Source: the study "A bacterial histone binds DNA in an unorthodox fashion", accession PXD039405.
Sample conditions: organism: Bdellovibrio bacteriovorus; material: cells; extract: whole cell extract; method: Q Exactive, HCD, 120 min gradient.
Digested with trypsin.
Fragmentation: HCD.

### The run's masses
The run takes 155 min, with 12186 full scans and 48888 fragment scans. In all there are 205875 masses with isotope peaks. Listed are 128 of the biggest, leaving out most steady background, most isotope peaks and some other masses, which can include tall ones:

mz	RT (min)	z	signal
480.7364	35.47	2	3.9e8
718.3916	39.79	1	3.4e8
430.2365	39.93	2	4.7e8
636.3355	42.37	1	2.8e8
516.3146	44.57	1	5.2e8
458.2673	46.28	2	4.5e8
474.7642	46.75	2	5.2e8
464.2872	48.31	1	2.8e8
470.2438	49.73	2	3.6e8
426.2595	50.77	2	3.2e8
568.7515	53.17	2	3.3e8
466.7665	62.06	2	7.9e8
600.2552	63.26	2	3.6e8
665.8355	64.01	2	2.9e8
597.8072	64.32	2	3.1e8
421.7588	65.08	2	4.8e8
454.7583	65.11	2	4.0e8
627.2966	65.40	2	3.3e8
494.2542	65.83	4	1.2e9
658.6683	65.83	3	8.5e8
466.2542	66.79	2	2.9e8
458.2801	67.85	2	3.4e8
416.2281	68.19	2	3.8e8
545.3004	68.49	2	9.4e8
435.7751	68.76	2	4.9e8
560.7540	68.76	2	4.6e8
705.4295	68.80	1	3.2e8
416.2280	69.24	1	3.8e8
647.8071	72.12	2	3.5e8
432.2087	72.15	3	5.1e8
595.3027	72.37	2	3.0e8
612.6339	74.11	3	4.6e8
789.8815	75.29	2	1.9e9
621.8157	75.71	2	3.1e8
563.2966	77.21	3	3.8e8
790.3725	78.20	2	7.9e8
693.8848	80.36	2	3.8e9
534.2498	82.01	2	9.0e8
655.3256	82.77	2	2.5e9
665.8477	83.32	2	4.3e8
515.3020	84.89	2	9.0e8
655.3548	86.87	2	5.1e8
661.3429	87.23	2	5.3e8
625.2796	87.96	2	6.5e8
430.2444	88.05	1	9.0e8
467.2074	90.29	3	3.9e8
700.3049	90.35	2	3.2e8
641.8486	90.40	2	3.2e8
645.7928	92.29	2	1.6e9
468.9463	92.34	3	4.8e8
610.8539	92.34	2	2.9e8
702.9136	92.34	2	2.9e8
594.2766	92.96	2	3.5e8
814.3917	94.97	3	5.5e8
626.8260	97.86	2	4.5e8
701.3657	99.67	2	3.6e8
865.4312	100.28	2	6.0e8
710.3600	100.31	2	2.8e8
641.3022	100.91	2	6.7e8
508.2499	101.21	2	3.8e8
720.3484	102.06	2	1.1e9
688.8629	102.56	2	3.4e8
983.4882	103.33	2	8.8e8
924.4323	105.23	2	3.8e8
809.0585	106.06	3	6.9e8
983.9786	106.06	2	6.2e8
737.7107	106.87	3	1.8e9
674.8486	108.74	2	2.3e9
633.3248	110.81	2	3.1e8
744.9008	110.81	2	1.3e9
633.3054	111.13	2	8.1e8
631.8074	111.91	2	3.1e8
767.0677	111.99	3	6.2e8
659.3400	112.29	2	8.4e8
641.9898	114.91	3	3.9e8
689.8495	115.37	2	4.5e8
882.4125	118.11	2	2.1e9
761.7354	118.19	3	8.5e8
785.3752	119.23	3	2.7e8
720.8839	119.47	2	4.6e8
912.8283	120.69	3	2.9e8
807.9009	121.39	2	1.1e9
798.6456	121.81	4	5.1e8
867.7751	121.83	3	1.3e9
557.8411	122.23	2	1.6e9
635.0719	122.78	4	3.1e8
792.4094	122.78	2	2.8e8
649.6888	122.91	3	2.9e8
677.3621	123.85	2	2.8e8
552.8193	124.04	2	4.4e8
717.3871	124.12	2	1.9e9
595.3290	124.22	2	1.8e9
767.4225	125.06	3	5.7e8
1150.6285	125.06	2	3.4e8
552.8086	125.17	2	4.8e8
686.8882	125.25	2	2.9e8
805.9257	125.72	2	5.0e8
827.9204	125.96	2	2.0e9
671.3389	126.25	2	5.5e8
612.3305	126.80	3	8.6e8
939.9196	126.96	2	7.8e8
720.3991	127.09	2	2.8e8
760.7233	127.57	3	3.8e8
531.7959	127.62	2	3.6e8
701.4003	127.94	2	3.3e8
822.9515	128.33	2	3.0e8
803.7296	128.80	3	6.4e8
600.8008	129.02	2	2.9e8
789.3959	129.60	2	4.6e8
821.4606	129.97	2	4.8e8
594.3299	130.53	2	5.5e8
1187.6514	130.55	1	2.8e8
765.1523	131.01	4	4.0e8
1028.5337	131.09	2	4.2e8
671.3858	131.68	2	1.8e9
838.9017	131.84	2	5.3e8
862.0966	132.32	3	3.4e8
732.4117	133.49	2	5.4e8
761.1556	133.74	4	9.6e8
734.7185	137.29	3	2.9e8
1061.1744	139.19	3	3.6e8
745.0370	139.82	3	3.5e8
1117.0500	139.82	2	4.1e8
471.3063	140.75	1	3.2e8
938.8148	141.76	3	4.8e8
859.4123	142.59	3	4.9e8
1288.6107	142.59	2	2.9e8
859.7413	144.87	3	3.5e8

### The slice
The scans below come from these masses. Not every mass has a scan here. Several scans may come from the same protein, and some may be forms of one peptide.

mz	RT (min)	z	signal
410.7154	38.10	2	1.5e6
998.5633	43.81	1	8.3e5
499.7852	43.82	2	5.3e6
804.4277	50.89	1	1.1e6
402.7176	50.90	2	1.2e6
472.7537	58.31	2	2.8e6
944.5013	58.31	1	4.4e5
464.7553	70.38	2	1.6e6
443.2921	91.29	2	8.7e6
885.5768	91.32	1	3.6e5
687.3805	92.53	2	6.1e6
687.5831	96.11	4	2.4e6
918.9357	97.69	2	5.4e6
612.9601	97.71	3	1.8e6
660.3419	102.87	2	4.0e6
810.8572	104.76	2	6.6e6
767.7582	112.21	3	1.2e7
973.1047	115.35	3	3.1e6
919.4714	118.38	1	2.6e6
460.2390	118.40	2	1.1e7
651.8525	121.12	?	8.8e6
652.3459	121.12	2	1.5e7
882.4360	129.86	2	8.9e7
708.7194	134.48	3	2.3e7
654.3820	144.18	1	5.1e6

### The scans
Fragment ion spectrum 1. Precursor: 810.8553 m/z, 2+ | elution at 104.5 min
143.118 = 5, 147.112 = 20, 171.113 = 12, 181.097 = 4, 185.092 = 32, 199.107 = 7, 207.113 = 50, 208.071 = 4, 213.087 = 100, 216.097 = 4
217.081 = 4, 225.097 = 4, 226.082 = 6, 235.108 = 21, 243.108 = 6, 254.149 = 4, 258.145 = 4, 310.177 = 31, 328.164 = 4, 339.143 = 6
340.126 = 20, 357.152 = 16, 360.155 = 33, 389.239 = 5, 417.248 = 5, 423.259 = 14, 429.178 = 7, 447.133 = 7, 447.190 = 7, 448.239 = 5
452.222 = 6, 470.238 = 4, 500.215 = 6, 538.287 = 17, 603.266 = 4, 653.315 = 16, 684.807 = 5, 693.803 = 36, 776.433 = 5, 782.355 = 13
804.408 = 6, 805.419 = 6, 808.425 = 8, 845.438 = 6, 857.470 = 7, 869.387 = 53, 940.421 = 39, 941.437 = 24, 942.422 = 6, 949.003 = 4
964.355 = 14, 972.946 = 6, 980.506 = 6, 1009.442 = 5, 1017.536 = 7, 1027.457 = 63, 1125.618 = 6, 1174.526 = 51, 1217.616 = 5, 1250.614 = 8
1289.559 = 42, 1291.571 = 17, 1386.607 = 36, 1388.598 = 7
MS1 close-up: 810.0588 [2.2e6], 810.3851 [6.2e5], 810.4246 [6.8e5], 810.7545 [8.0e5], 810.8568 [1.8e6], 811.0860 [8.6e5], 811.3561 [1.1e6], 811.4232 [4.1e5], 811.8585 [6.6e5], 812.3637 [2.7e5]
Labelled peaks:
213.087 int(PD)
1027.457 y9
869.387 y7
1174.526 y10
207.113 a2
1289.559 y11
940.421 y8
693.803 y12^2
1386.607 y12
360.155 int(PDF)
185.092 int(PD-CO)
310.177 y2
235.108 b2
147.112 y1
538.287 y4
653.315 y5
423.259 y3
782.355 y6
447.190 b4
429.178 b4-H2O
447.133 int(SEDD)
684.807 y12-H2O^2
1009.442 y9-H2O
217.081 int(SE)
Ranked matches: {"AYPDFSASEDDIYK": "secure, 99%"}
Source protein: Arginine--tRNA ligase (argS, Q6MLI2)

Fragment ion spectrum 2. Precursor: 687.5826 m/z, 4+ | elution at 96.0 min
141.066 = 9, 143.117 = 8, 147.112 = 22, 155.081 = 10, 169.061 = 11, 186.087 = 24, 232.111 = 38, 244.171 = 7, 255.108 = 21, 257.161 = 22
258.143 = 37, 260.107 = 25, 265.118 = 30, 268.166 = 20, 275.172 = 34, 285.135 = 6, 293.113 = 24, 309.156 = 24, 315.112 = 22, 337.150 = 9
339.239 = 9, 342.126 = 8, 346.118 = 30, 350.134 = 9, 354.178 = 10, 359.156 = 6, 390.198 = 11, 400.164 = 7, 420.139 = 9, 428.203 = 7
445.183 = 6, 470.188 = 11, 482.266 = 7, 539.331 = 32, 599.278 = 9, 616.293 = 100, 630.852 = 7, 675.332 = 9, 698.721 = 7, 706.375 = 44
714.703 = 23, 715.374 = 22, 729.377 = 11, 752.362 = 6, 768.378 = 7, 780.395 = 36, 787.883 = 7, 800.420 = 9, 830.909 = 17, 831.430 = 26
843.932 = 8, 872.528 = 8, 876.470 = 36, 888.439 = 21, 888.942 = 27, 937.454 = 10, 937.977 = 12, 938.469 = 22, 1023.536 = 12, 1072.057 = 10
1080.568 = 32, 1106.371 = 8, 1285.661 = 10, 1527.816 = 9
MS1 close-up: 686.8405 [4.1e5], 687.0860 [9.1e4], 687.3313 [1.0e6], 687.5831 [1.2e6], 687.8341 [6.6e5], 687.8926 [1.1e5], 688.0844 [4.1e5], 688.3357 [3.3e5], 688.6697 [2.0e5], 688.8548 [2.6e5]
Labelled peaks:
616.293 y5
258.143 y2-NH3
780.395 y13^2
275.172 y2
346.118 b3
888.942 y15^2 iso1
186.087 b2
714.703 y19^3
147.112 y1
315.112 int(C[+57.0215]PG)
257.161 y2-H2O
888.439 y15^2
268.166 int(PGL)
937.977 y16^2
470.188 int(PEDQ)
169.061 b2-NH3
729.377 y6
390.198 y3
800.420 y7
420.139 int(C[+57.0215]VC[+57.0215])
675.332 y11^2
342.126 int(PED)
445.183 b4
Ranked matches: {"ANC[+57.0215]VC[+57.0215]PGLVDTPIHQFHALPEDQK picked at isotope +1": "secure, 99%"}
Source protein: Oxidoreductase (fabG, Q6MLN8)

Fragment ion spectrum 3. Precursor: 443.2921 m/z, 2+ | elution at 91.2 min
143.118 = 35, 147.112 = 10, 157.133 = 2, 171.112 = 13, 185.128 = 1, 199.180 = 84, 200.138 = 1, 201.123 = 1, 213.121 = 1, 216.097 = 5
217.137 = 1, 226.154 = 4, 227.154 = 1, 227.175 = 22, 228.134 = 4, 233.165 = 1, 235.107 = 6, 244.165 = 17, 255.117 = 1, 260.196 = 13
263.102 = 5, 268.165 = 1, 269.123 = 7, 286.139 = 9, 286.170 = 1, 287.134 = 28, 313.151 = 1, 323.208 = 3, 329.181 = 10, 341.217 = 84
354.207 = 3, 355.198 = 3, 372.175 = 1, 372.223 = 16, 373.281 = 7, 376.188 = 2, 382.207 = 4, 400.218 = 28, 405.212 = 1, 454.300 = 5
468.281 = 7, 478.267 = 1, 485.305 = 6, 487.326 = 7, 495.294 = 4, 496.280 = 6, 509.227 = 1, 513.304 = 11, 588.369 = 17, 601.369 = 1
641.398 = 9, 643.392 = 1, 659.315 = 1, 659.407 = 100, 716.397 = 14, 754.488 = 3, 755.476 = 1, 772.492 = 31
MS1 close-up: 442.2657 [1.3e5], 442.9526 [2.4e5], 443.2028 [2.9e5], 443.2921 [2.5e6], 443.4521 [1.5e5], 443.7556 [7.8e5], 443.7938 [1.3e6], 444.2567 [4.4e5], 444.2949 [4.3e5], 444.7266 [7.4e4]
Labelled peaks:
659.407 y6
199.180 a2
772.492 y7
400.218 int(LATN)
287.134 int(ATN)
227.175 b2
244.165 y4^2
588.369 y5
260.196 y2
513.304 b5
329.181 int(TNL)
147.112 y1
641.398 y6-H2O
269.123 int(ATN-H2O)
487.326 y4
373.281 y3
496.280 b5-NH3
485.305 a5
216.097 int(TN)
495.294 b5-H2O
228.134 int(NL)
754.488 y7-H2O
157.133 int(LA-CO)
200.138 int(NL-CO)
185.128 int(LA)
Ranked matches: {"LLATNLLK": "secure, 99%"}
Source protein: Arginine--tRNA ligase (argS, Q6MLI2)
Probably mixed in: GLDFIPPK/2 at m/z 443.75, with b2 171.112, b3 286.139, y3 341.217, y4 454.300, y5 601.369, y6 716.397

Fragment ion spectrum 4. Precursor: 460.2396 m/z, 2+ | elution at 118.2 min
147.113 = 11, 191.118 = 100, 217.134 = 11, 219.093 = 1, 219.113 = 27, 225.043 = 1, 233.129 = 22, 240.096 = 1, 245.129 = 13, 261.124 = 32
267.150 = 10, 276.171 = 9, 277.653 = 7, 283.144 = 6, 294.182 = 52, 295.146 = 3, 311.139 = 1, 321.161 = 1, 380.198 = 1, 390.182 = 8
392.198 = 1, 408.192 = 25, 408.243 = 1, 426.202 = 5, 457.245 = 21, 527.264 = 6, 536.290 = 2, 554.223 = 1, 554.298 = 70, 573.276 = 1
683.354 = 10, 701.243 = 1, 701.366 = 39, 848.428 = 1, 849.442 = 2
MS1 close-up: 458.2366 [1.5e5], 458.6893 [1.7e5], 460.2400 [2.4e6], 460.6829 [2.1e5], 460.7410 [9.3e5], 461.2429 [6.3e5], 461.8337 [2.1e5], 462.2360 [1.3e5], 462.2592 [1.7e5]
Labelled peaks:
191.118 a2
554.298 y4
294.182 y2
701.366 y5
261.124 int(PY)
219.113 b2
408.192 int(FPY)
233.129 int(PY-CO)
457.245 y3
245.129 int(FP)
217.134 int(FP-CO)
147.113 y1
267.150 int(FF-CO)
276.171 y2-H2O
277.653 y4^2
283.144 int(YF-CO)
295.146 int(FF)
536.290 y4-H2O
848.428 y6
392.198 int(FFP)
311.139 int(YF)
Ranked matches: {"AFFPYFK": "secure, 99%"}
Source protein: Oxidoreductase (fabG, Q6MLN8)

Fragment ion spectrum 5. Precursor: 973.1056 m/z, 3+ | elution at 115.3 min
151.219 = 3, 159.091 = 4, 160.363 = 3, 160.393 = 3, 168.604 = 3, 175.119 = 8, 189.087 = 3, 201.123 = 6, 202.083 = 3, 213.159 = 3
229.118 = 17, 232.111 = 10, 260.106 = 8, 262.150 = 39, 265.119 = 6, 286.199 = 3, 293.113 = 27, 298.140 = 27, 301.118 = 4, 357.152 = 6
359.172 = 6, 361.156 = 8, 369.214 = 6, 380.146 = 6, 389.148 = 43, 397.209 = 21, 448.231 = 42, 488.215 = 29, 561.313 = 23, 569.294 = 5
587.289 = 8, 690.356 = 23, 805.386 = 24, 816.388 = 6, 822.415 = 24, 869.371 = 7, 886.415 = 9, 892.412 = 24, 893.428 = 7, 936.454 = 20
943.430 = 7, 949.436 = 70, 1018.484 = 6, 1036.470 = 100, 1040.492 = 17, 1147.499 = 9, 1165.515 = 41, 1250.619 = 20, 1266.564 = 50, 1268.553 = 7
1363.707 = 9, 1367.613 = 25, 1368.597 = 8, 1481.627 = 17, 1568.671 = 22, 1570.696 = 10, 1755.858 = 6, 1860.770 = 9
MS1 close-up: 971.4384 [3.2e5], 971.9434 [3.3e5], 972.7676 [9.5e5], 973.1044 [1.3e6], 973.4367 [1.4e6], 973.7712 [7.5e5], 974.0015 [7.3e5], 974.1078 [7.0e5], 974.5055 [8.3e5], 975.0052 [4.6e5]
Labelled peaks:
1036.470 y9
949.436 y8
1266.564 y11
389.148 b3
448.231 y3
1165.515 y10
262.150 y2
488.215 b4
293.113 int(YE)
1367.613 y12
892.412 y7
805.386 y6
690.356 y5
561.313 y4
1568.671 y14
229.118 b2
1481.627 y13
232.111 int(C[+57.0215]V-CO)
1860.770 y16
1147.499 y10-H2O
886.415 b8
587.289 b5
175.119 y1
361.156 a3
260.106 int(C[+57.0215]V)
869.371 b8-NH3
943.430 b9
265.119 int(YE-CO)
359.172 int(C[+57.0215]VV)
201.123 a2
357.152 int(NNAG)
380.146 int(YES)
159.091 imm W
202.083 int(SN)
Ranked matches: {"VEC[+57.0215]VVNNAGIYESNTTESGSDELWSR picked at isotope +1": "secure, 99%"}
Source protein: Oxidoreductase (fabG, Q6MLN8)

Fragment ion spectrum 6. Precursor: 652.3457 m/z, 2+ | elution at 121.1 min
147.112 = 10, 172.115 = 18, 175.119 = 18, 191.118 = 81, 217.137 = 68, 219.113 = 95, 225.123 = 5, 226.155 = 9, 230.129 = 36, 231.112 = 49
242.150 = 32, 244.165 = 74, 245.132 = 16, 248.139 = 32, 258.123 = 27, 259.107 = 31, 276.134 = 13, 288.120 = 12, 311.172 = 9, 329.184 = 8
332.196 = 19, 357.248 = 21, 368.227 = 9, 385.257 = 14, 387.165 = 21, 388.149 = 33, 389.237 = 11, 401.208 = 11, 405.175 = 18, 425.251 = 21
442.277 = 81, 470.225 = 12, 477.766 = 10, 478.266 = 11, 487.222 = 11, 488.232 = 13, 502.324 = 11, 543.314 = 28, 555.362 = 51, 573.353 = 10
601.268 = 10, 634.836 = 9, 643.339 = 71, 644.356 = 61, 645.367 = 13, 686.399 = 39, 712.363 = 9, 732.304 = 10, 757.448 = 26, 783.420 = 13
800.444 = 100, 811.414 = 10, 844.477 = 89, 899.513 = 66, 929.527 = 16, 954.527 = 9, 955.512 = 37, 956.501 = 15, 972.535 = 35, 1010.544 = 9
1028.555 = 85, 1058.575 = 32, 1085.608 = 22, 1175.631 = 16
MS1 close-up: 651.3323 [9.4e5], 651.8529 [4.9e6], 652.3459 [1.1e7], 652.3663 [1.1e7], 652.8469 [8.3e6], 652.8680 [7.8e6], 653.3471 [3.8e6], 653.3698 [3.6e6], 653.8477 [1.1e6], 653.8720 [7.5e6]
Labelled peaks:
800.444 y7
1028.555 y9
442.277 y4
643.339 p-H2O^2
217.137 int(ML-CO)
899.513 y8
555.362 y5
686.399 y6
388.149 b3-NH3
248.139 a2
259.107 b2-NH3
258.123 b2-H2O
387.165 b3-H2O
425.251 y4-NH3
405.175 b3
175.119 y1
245.132 int(ML)
1175.631 y10
385.257 y3
276.134 b2
783.420 y7-NH3
487.222 b4-NH3
732.304 b6-NH3
1010.544 y9-H2O
368.227 y3-NH3
Ranked matches: {"QFEVNMLGPLR": "secure, 99%"}
Source protein: Oxidoreductase (fabG, Q6MLN8)
Probably mixed in: AFLQSLTGELPK/2 at m/z 652.37, with y1 147.112, b2 219.113, y2 244.165, b3 332.196, y3 357.248, y5 543.314, y7 757.448, y8 844.477, y9 972.535

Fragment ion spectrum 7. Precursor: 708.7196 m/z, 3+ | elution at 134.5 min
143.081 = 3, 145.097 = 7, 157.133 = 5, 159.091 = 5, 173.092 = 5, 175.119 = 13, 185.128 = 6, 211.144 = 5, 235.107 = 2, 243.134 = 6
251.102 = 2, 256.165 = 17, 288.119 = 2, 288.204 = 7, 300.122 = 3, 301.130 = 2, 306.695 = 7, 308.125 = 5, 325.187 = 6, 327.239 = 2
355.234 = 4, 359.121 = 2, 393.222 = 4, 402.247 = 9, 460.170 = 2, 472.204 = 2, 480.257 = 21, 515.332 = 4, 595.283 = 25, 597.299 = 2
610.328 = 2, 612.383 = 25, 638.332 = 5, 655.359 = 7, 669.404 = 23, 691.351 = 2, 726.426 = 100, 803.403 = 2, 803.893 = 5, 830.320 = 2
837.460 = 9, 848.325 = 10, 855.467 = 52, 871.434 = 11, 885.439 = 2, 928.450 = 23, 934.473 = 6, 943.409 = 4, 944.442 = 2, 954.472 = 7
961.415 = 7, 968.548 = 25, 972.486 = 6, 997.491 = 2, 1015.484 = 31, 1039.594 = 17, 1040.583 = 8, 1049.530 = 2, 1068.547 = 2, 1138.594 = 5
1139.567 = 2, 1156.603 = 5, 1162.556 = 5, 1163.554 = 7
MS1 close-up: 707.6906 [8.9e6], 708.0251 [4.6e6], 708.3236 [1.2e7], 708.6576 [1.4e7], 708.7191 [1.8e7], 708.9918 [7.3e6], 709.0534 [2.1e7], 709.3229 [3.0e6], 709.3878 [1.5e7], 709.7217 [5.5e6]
Labelled peaks:
726.426 y7
855.467 y8
968.548 y9
612.383 y5
669.404 y6
256.165 b3
1039.594 y10
175.119 y1
837.460 y8-H2O
402.247 y3
306.695 y5^2
954.472 b9-H2O
288.204 y2
655.359 b6
325.187 int(PLN)
243.134 int(LE)
972.486 b9
185.128 int(AL)
157.133 int(AL-CO)
211.144 int(PL)
1156.603 b11
1138.594 b11-H2O
638.332 b6-NH3
159.091 imm W
515.332 y4
355.234 b4
143.081 b2
1068.547 b10-NH3
1139.567 b11-NH3
301.130 int(NW)
327.239 a4
885.439 b8
Ranked matches: {"AALVNWTESLALEGGPLNIR": "secure, 99%"}
Source protein: Oxidoreductase (fabG, Q6MLN8)

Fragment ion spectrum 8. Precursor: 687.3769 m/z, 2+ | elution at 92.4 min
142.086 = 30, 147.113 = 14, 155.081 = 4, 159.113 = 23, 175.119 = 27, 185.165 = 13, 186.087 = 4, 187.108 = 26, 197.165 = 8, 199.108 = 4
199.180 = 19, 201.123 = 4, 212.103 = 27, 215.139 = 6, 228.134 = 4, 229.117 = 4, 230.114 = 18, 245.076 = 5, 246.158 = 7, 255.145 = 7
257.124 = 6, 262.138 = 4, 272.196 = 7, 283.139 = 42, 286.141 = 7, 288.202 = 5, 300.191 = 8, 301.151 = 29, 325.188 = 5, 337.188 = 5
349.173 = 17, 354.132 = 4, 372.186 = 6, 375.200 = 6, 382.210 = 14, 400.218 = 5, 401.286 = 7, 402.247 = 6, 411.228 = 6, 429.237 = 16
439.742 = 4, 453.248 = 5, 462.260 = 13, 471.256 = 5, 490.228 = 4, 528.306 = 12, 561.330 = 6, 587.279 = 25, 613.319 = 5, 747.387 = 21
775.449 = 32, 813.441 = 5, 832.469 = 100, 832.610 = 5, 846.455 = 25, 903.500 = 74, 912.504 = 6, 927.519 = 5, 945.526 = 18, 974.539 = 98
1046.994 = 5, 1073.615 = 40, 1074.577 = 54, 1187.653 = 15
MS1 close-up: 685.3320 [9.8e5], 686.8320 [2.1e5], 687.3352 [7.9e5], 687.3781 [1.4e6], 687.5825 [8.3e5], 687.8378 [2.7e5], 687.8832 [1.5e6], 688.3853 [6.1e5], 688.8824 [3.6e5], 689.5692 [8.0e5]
Labelled peaks:
832.469 y7
974.539 y9
903.500 y8
283.139 b4-H2O
1073.615 y10
775.449 y6
301.151 b4
212.103 b3-H2O
175.119 y1
230.114 b3
382.210 b5-H2O
402.247 y3
471.256 b6
400.218 b5
288.202 y2
453.248 b6-H2O
155.081 int(GP)
228.134 int(IN)
Ranked matches: {"GATAVAAGPYINIR": "probable, 90%"}
Source protein: Arginine--tRNA ligase (argS, Q6MLI2)

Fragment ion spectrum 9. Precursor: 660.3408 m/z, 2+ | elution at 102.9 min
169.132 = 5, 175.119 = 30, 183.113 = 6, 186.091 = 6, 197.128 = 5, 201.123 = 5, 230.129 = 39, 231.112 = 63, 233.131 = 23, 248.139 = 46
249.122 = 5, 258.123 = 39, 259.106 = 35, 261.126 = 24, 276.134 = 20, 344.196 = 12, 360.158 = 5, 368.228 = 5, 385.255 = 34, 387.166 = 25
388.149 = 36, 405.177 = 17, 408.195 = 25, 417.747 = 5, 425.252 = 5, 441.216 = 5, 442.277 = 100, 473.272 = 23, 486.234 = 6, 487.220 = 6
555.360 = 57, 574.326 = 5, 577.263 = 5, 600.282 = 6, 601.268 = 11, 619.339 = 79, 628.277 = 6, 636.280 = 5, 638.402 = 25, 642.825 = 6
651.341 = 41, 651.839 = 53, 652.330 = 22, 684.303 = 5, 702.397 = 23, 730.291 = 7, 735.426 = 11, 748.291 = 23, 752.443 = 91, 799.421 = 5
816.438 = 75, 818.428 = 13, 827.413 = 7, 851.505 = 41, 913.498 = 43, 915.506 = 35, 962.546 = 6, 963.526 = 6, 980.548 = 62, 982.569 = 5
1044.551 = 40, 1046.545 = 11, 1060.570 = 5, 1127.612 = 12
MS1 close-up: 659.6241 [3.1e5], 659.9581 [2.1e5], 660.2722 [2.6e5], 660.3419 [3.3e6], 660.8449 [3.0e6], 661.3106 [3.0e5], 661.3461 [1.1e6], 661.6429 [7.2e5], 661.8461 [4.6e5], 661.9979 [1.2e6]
Against scan 6, this peptide measures about 15.99 Da heavier. The peaks in common include that scan's b2, b3, y1, y3, y4 and y5. Shifted by that mass: scan 6's y6 to 702.397, y7 to 816.438, y8 to 915.506, y9 to 1044.551.
Labelled peaks:
442.277 y4
752.443 y7-CH4SO
816.438 y7
980.548 y9-CH4SO
555.360 y5
651.839 p-H2O^2 iso1
248.139 a2
651.341 p-H2O^2
851.505 y8-CH4SO
1044.551 y9
258.123 b2-H2O
388.149 b3-NH3
259.106 b2-NH3
915.506 y8
385.255 y3
175.119 y1
387.166 b3-H2O
638.402 y6-CH4SO
748.291 b6-NH3
702.397 y6
276.134 b2
405.177 b3
1127.612 y10-CH4SO
600.282 b5-H2O
486.234 b4-H2O
487.220 b4-NH3
425.252 y4-NH3
368.228 y3-NH3
Ranked matches: {"QFEVNM[+15.9949]LGPLR": "secure, 99%"}
Source protein: Oxidoreductase (fabG, Q6MLN8)
Probably mixed in: M[+15.9949]LFPEITPTQK/2 at m/z 660.85, with b2 261.126, b3 408.195, y4 473.272, y8 913.498, y9 1060.570

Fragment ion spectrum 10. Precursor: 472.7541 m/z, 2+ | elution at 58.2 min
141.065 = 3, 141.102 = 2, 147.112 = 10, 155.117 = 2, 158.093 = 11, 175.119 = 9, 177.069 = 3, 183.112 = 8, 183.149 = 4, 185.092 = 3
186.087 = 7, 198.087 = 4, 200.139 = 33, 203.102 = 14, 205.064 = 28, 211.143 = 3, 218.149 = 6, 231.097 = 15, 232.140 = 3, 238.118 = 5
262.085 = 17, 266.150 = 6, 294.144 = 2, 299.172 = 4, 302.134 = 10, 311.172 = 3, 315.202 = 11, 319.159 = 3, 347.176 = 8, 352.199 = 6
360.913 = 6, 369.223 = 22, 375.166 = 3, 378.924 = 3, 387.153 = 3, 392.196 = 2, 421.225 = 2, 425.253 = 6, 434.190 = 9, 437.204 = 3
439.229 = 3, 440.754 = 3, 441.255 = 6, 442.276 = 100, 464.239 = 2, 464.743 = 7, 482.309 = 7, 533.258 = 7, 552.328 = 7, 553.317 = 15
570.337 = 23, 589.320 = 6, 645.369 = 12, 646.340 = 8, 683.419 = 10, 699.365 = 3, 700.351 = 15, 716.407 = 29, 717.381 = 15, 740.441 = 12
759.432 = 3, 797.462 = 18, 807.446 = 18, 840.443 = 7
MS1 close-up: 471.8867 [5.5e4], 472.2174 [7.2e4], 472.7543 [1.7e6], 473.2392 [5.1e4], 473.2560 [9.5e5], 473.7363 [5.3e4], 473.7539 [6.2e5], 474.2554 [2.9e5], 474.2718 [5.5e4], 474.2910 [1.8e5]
Labelled peaks:
442.276 y4
205.064 b2
570.337 y5
797.462 y8
262.085 b3
740.441 y7
158.093 y1-NH3
683.419 y6
175.119 y1
347.176 a4
425.253 y4-NH3
299.172 int(GLQ)
183.149 int(PL-CO)
198.087 b3-CH4SO
177.069 a2
232.140 y2
311.172 b4-CH4SO
440.754 p-CH4SO^2
141.065 b2-CH4SO
375.166 b4
211.143 int(PL)
439.229 b5-CH4SO
464.239 p-NH3^2
Ranked matches: {"M[+15.9949]GGLQPLGR": "secure, 99%"}
Source protein: Oxidoreductase (fabG, Q6MLN8)

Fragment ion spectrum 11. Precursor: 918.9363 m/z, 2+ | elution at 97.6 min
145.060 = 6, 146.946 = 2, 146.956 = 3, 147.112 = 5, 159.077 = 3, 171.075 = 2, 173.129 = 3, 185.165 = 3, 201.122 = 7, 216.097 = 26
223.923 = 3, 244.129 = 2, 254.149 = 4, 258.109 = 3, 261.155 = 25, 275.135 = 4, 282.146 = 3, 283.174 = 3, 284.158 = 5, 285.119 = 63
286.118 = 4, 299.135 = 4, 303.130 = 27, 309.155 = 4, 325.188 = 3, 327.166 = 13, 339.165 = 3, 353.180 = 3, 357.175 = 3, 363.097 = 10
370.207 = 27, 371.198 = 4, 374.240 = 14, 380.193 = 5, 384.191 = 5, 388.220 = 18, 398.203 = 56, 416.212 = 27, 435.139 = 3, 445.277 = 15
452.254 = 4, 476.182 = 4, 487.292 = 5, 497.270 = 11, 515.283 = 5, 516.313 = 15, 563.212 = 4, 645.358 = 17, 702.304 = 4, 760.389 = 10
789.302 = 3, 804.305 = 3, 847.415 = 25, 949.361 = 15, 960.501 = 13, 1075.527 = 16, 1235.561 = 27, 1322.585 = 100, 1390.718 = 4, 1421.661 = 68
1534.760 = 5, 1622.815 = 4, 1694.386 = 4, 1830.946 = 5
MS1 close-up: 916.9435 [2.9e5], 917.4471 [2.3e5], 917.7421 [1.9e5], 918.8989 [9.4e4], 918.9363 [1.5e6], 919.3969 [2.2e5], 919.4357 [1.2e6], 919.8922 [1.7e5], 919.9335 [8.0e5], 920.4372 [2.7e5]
Labelled peaks:
1322.585 y12
1421.661 y13
285.119 b4-H2O
398.203 b5-H2O
416.212 b5
370.207 int(AALN)
1235.561 y11
303.130 b4
216.097 b3
847.415 y8
261.155 y2
388.220 a5
645.358 y6
1075.527 y10
445.277 y4
516.313 y5
374.240 y3
960.501 y9
497.270 b6-H2O
363.097 int(SC[+57.0215]D)
760.389 y7
201.122 int(SI)
145.060 b2
147.112 y1
1534.760 y14
515.283 b6
275.135 a4
476.182 int(SC[+57.0215]DL)
173.129 int(SI-CO)
159.077 int(AS)
244.129 y2-NH3
Ranked matches: {"SGASIVSC[+57.0215]DLSDEAALNK": "secure, 99%"}
Source protein: Oxidoreductase (fabG, Q6MLN8)

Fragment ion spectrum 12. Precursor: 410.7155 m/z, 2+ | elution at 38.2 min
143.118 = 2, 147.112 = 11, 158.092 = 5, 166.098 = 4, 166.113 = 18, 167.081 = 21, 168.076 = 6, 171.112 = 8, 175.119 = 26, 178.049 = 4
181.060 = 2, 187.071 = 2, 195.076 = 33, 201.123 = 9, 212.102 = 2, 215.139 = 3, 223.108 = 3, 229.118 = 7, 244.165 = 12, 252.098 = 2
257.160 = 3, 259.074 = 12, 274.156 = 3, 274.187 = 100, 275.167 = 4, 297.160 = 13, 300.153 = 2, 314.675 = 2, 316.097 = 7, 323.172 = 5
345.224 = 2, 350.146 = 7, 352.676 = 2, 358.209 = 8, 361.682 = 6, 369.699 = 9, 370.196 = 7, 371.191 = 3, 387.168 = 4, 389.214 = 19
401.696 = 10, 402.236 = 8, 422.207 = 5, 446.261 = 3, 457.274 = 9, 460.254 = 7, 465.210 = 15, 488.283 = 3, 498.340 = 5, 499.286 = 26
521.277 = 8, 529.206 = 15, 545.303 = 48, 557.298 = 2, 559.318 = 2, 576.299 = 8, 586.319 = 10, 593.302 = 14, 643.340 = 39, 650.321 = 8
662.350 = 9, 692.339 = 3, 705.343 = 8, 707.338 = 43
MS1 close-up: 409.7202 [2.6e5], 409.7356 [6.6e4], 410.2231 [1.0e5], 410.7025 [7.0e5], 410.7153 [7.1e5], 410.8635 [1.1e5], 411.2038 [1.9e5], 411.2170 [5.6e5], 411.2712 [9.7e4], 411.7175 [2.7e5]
Labelled peaks:
707.338 y7
643.340 y7-CH4SO
147.112 y1
586.319 y6-CH4SO
201.123 y2-NH3
457.274 y5-CH4SO
650.321 y6
358.209 y4-CH4SO
171.112 b2
521.277 y5
422.207 y4
275.167 y3
257.160 y3-H2O
143.118 a2
300.153 b3
Ranked matches: {"LGEVM[+15.9949]GAK": "probable, 90%"}
Source protein: Oxidoreductase (fabG, Q6MLN8)

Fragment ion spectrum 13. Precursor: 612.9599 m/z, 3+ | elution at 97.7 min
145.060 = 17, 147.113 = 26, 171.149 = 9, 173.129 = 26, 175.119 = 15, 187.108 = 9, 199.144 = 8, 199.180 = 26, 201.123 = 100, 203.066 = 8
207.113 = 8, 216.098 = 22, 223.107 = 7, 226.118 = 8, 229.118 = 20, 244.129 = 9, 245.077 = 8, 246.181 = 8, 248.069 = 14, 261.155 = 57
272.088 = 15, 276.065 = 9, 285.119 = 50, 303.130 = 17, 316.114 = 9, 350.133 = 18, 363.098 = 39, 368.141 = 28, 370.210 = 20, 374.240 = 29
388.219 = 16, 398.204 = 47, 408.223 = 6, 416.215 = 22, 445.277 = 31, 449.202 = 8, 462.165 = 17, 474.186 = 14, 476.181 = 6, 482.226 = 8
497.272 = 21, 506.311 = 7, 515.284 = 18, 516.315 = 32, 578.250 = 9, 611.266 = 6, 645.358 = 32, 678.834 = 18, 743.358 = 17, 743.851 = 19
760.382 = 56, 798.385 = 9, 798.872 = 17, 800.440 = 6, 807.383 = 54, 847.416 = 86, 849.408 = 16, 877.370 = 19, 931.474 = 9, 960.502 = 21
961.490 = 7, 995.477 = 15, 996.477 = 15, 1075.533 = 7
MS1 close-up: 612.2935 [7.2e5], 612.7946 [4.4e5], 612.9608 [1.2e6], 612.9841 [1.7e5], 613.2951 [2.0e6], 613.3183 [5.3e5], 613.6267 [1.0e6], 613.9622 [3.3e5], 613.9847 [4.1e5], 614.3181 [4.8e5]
The same neutral mass as scan 11, in a different charge state and at about the same time. Shared peaks include that scan's y3, y4, y5, y6, y7, y8, y9 and y10.
Labelled peaks:
201.123 int(SI)
847.416 y8
261.155 y2
760.382 y7
285.119 b4-H2O
398.204 b5-H2O
363.098 int(SC[+57.0215]D)
645.358 y6
516.315 y5
445.277 y4
374.240 y3
147.113 y1
173.129 int(SI-CO)
216.098 b3
416.215 b5
497.272 b6-H2O
960.502 y9
229.118 int(DL)
370.210 int(AALN)
877.370 b9
515.284 b6
303.130 b4
462.165 int(VSC[+57.0215]D)
145.060 b2
743.358 y7-NH3
388.219 a5
248.069 int(SC[+57.0215])
187.108 int(VS)
276.065 int(C[+57.0215]D)
316.114 int(DEA)
244.129 y2-NH3
203.066 int(SD)
245.077 int(DE)
1075.533 y10
476.181 int(SC[+57.0215]DL)
Ranked matches: {"SGASIVSC[+57.0215]DLSDEAALNK": "secure, 99%"}
Source protein: Oxidoreductase (fabG, Q6MLN8)

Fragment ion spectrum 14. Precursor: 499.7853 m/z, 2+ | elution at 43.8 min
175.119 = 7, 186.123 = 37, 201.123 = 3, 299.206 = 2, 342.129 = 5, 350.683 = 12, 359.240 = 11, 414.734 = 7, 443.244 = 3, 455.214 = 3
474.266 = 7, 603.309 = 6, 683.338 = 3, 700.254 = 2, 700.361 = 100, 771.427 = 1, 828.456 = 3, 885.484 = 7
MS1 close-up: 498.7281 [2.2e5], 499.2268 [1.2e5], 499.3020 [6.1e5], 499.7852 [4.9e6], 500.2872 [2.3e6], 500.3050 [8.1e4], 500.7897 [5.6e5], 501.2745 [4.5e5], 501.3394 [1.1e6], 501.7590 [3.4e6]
Labelled peaks:
700.361 y6
186.123 int(GK)
350.683 y6^2
359.240 y3
885.484 y8
474.266 y4
414.734 y7^2
175.119 y1
603.309 y5
342.129 int(PED)
443.244 y8^2
683.338 y6-NH3
455.214 int(PEDI)
828.456 y7
299.206 b3
Ranked matches: {"IGKPEDIAR": "secure, 99%"}
Source protein: Oxidoreductase (fabG, Q6MLN8)

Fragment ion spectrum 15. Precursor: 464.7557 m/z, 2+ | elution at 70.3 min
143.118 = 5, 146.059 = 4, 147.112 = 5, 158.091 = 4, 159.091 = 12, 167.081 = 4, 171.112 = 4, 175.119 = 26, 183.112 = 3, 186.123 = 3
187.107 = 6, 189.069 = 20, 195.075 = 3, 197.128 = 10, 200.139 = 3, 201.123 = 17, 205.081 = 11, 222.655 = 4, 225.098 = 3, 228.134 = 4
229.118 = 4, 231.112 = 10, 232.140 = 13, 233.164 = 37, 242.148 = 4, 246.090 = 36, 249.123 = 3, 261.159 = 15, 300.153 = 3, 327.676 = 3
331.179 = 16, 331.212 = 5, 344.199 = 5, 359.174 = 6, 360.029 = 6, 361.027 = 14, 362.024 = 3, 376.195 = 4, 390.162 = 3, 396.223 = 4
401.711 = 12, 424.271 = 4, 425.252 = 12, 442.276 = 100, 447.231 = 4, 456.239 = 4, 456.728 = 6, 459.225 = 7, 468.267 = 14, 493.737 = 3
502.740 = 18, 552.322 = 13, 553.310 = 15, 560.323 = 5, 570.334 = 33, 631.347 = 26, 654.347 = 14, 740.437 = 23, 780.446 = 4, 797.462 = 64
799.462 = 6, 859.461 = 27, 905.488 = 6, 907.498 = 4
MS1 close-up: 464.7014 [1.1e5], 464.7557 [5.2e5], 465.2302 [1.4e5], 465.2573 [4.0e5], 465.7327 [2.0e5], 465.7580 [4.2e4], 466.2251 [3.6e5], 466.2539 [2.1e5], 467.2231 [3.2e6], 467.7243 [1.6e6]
Compared with scan 10, the neutral mass is about 16.00 Da lighter. The peaks in common include scan 10's y1, y2, y4, y5, y7 and y8. Moved by the same mass: scan 10's b2 to 189.069, b3 to 246.090, b4 to 359.174.
Labelled peaks:
442.276 y4
797.462 y8
246.090 b3
570.334 y5
175.119 y1
740.437 y7
189.069 b2
331.179 a4
553.310 y5-NH3
232.140 y2
425.252 y4-NH3
359.174 b4
143.118 int(GL-CO)
242.148 int(LQ)
456.239 p-NH3^2
158.091 y1-NH3
171.112 int(GL)
396.223 int(GLQP)
228.134 int(GGL)
Ranked matches: {"MGGLQPLGR": "secure, 99%"}
Source protein: Oxidoreductase (fabG, Q6MLN8)

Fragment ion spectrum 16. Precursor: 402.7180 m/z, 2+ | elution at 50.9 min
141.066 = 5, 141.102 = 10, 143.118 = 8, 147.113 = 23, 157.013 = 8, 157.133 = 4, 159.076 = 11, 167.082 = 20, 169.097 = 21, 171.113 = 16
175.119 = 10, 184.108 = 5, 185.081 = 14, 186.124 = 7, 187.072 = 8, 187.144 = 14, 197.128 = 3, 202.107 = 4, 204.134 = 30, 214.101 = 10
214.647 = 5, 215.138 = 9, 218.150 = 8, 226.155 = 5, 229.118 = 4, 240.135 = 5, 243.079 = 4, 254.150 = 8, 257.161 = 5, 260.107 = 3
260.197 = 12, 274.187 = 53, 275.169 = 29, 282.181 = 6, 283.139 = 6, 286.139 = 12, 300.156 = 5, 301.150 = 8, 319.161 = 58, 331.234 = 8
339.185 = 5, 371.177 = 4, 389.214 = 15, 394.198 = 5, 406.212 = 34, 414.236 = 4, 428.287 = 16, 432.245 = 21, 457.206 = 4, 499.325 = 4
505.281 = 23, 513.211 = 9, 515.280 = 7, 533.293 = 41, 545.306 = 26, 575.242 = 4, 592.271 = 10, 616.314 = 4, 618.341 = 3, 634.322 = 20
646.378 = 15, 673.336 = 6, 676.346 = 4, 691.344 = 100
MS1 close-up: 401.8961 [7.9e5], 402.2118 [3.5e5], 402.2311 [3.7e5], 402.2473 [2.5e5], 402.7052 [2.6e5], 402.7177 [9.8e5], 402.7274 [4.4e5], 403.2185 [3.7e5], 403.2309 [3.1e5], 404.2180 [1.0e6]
Relative to scan 12, this peptide measures about 16.00 Da lighter. Recurring here: that scan's b2, b3, y1 and y3. Moved by the same mass: that scan's y4 to 406.212, y5 to 505.281, y6 to 634.322, y7 to 691.344.
Labelled peaks:
691.344 y7
406.212 y4
275.169 y3
505.281 y5
147.113 y1
634.322 y6
171.113 b2
286.139 int(GEV)
218.150 y2
143.118 a2
673.336 y7-H2O
300.156 b3
257.161 y3-H2O
616.314 y6-H2O
260.107 int(MGA)
Ranked matches: {"LGEVMGAK": "secure, 99%"}
Source protein: Oxidoreductase (fabG, Q6MLN8)

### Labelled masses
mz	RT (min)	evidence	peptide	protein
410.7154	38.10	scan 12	LGEVM[+15.9949]GAK	fabG
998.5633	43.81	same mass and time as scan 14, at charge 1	IGKPEDIAR	fabG
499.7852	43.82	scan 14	IGKPEDIAR	fabG
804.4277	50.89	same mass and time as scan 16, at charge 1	LGEVMGAK	fabG
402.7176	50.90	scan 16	LGEVMGAK	fabG
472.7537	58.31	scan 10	M[+15.9949]GGLQPLGR	fabG
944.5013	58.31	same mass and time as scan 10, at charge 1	M[+15.9949]GGLQPLGR	fabG
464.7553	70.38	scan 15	MGGLQPLGR	fabG
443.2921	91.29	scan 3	LLATNLLK	argS
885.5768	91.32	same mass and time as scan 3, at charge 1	LLATNLLK	argS
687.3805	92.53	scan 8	GATAVAAGPYINIR	argS
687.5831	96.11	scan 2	ANC[+57.0215]VC[+57.0215]PGLVDTPIHQFHALPEDQK picked at isotope +1	fabG
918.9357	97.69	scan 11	SGASIVSC[+57.0215]DLSDEAALNK	fabG
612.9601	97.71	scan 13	SGASIVSC[+57.0215]DLSDEAALNK	fabG
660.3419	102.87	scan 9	QFEVNM[+15.9949]LGPLR	fabG
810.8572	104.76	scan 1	AYPDFSASEDDIYK	argS
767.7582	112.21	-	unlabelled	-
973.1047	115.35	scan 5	VEC[+57.0215]VVNNAGIYESNTTESGSDELWSR picked at isotope +1	fabG
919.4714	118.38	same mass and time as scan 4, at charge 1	AFFPYFK	fabG
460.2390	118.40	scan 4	AFFPYFK	fabG
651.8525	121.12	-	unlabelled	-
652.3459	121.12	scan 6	QFEVNMLGPLR	fabG
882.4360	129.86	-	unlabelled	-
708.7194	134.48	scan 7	AALVNWTESLALEGGPLNIR	fabG
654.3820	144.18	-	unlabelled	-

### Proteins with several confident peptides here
- Scans 1, 3 and 8: 3 peptides of Arginine--tRNA ligase (argS, Q6MLI2). These scans cover residues 9-16, 22-35 and 76-89 of its 580 residues.
- Scans 2, 4, 5, 6, 7, 9, 10, 11, 12, 13, 14, 15 and 16: 9 peptides of Oxidoreductase (fabG, Q6MLN8). These scans cover residues 121-138, 140-147, 151-187, 191-197, 227-270 and 277-294 of its 321 residues.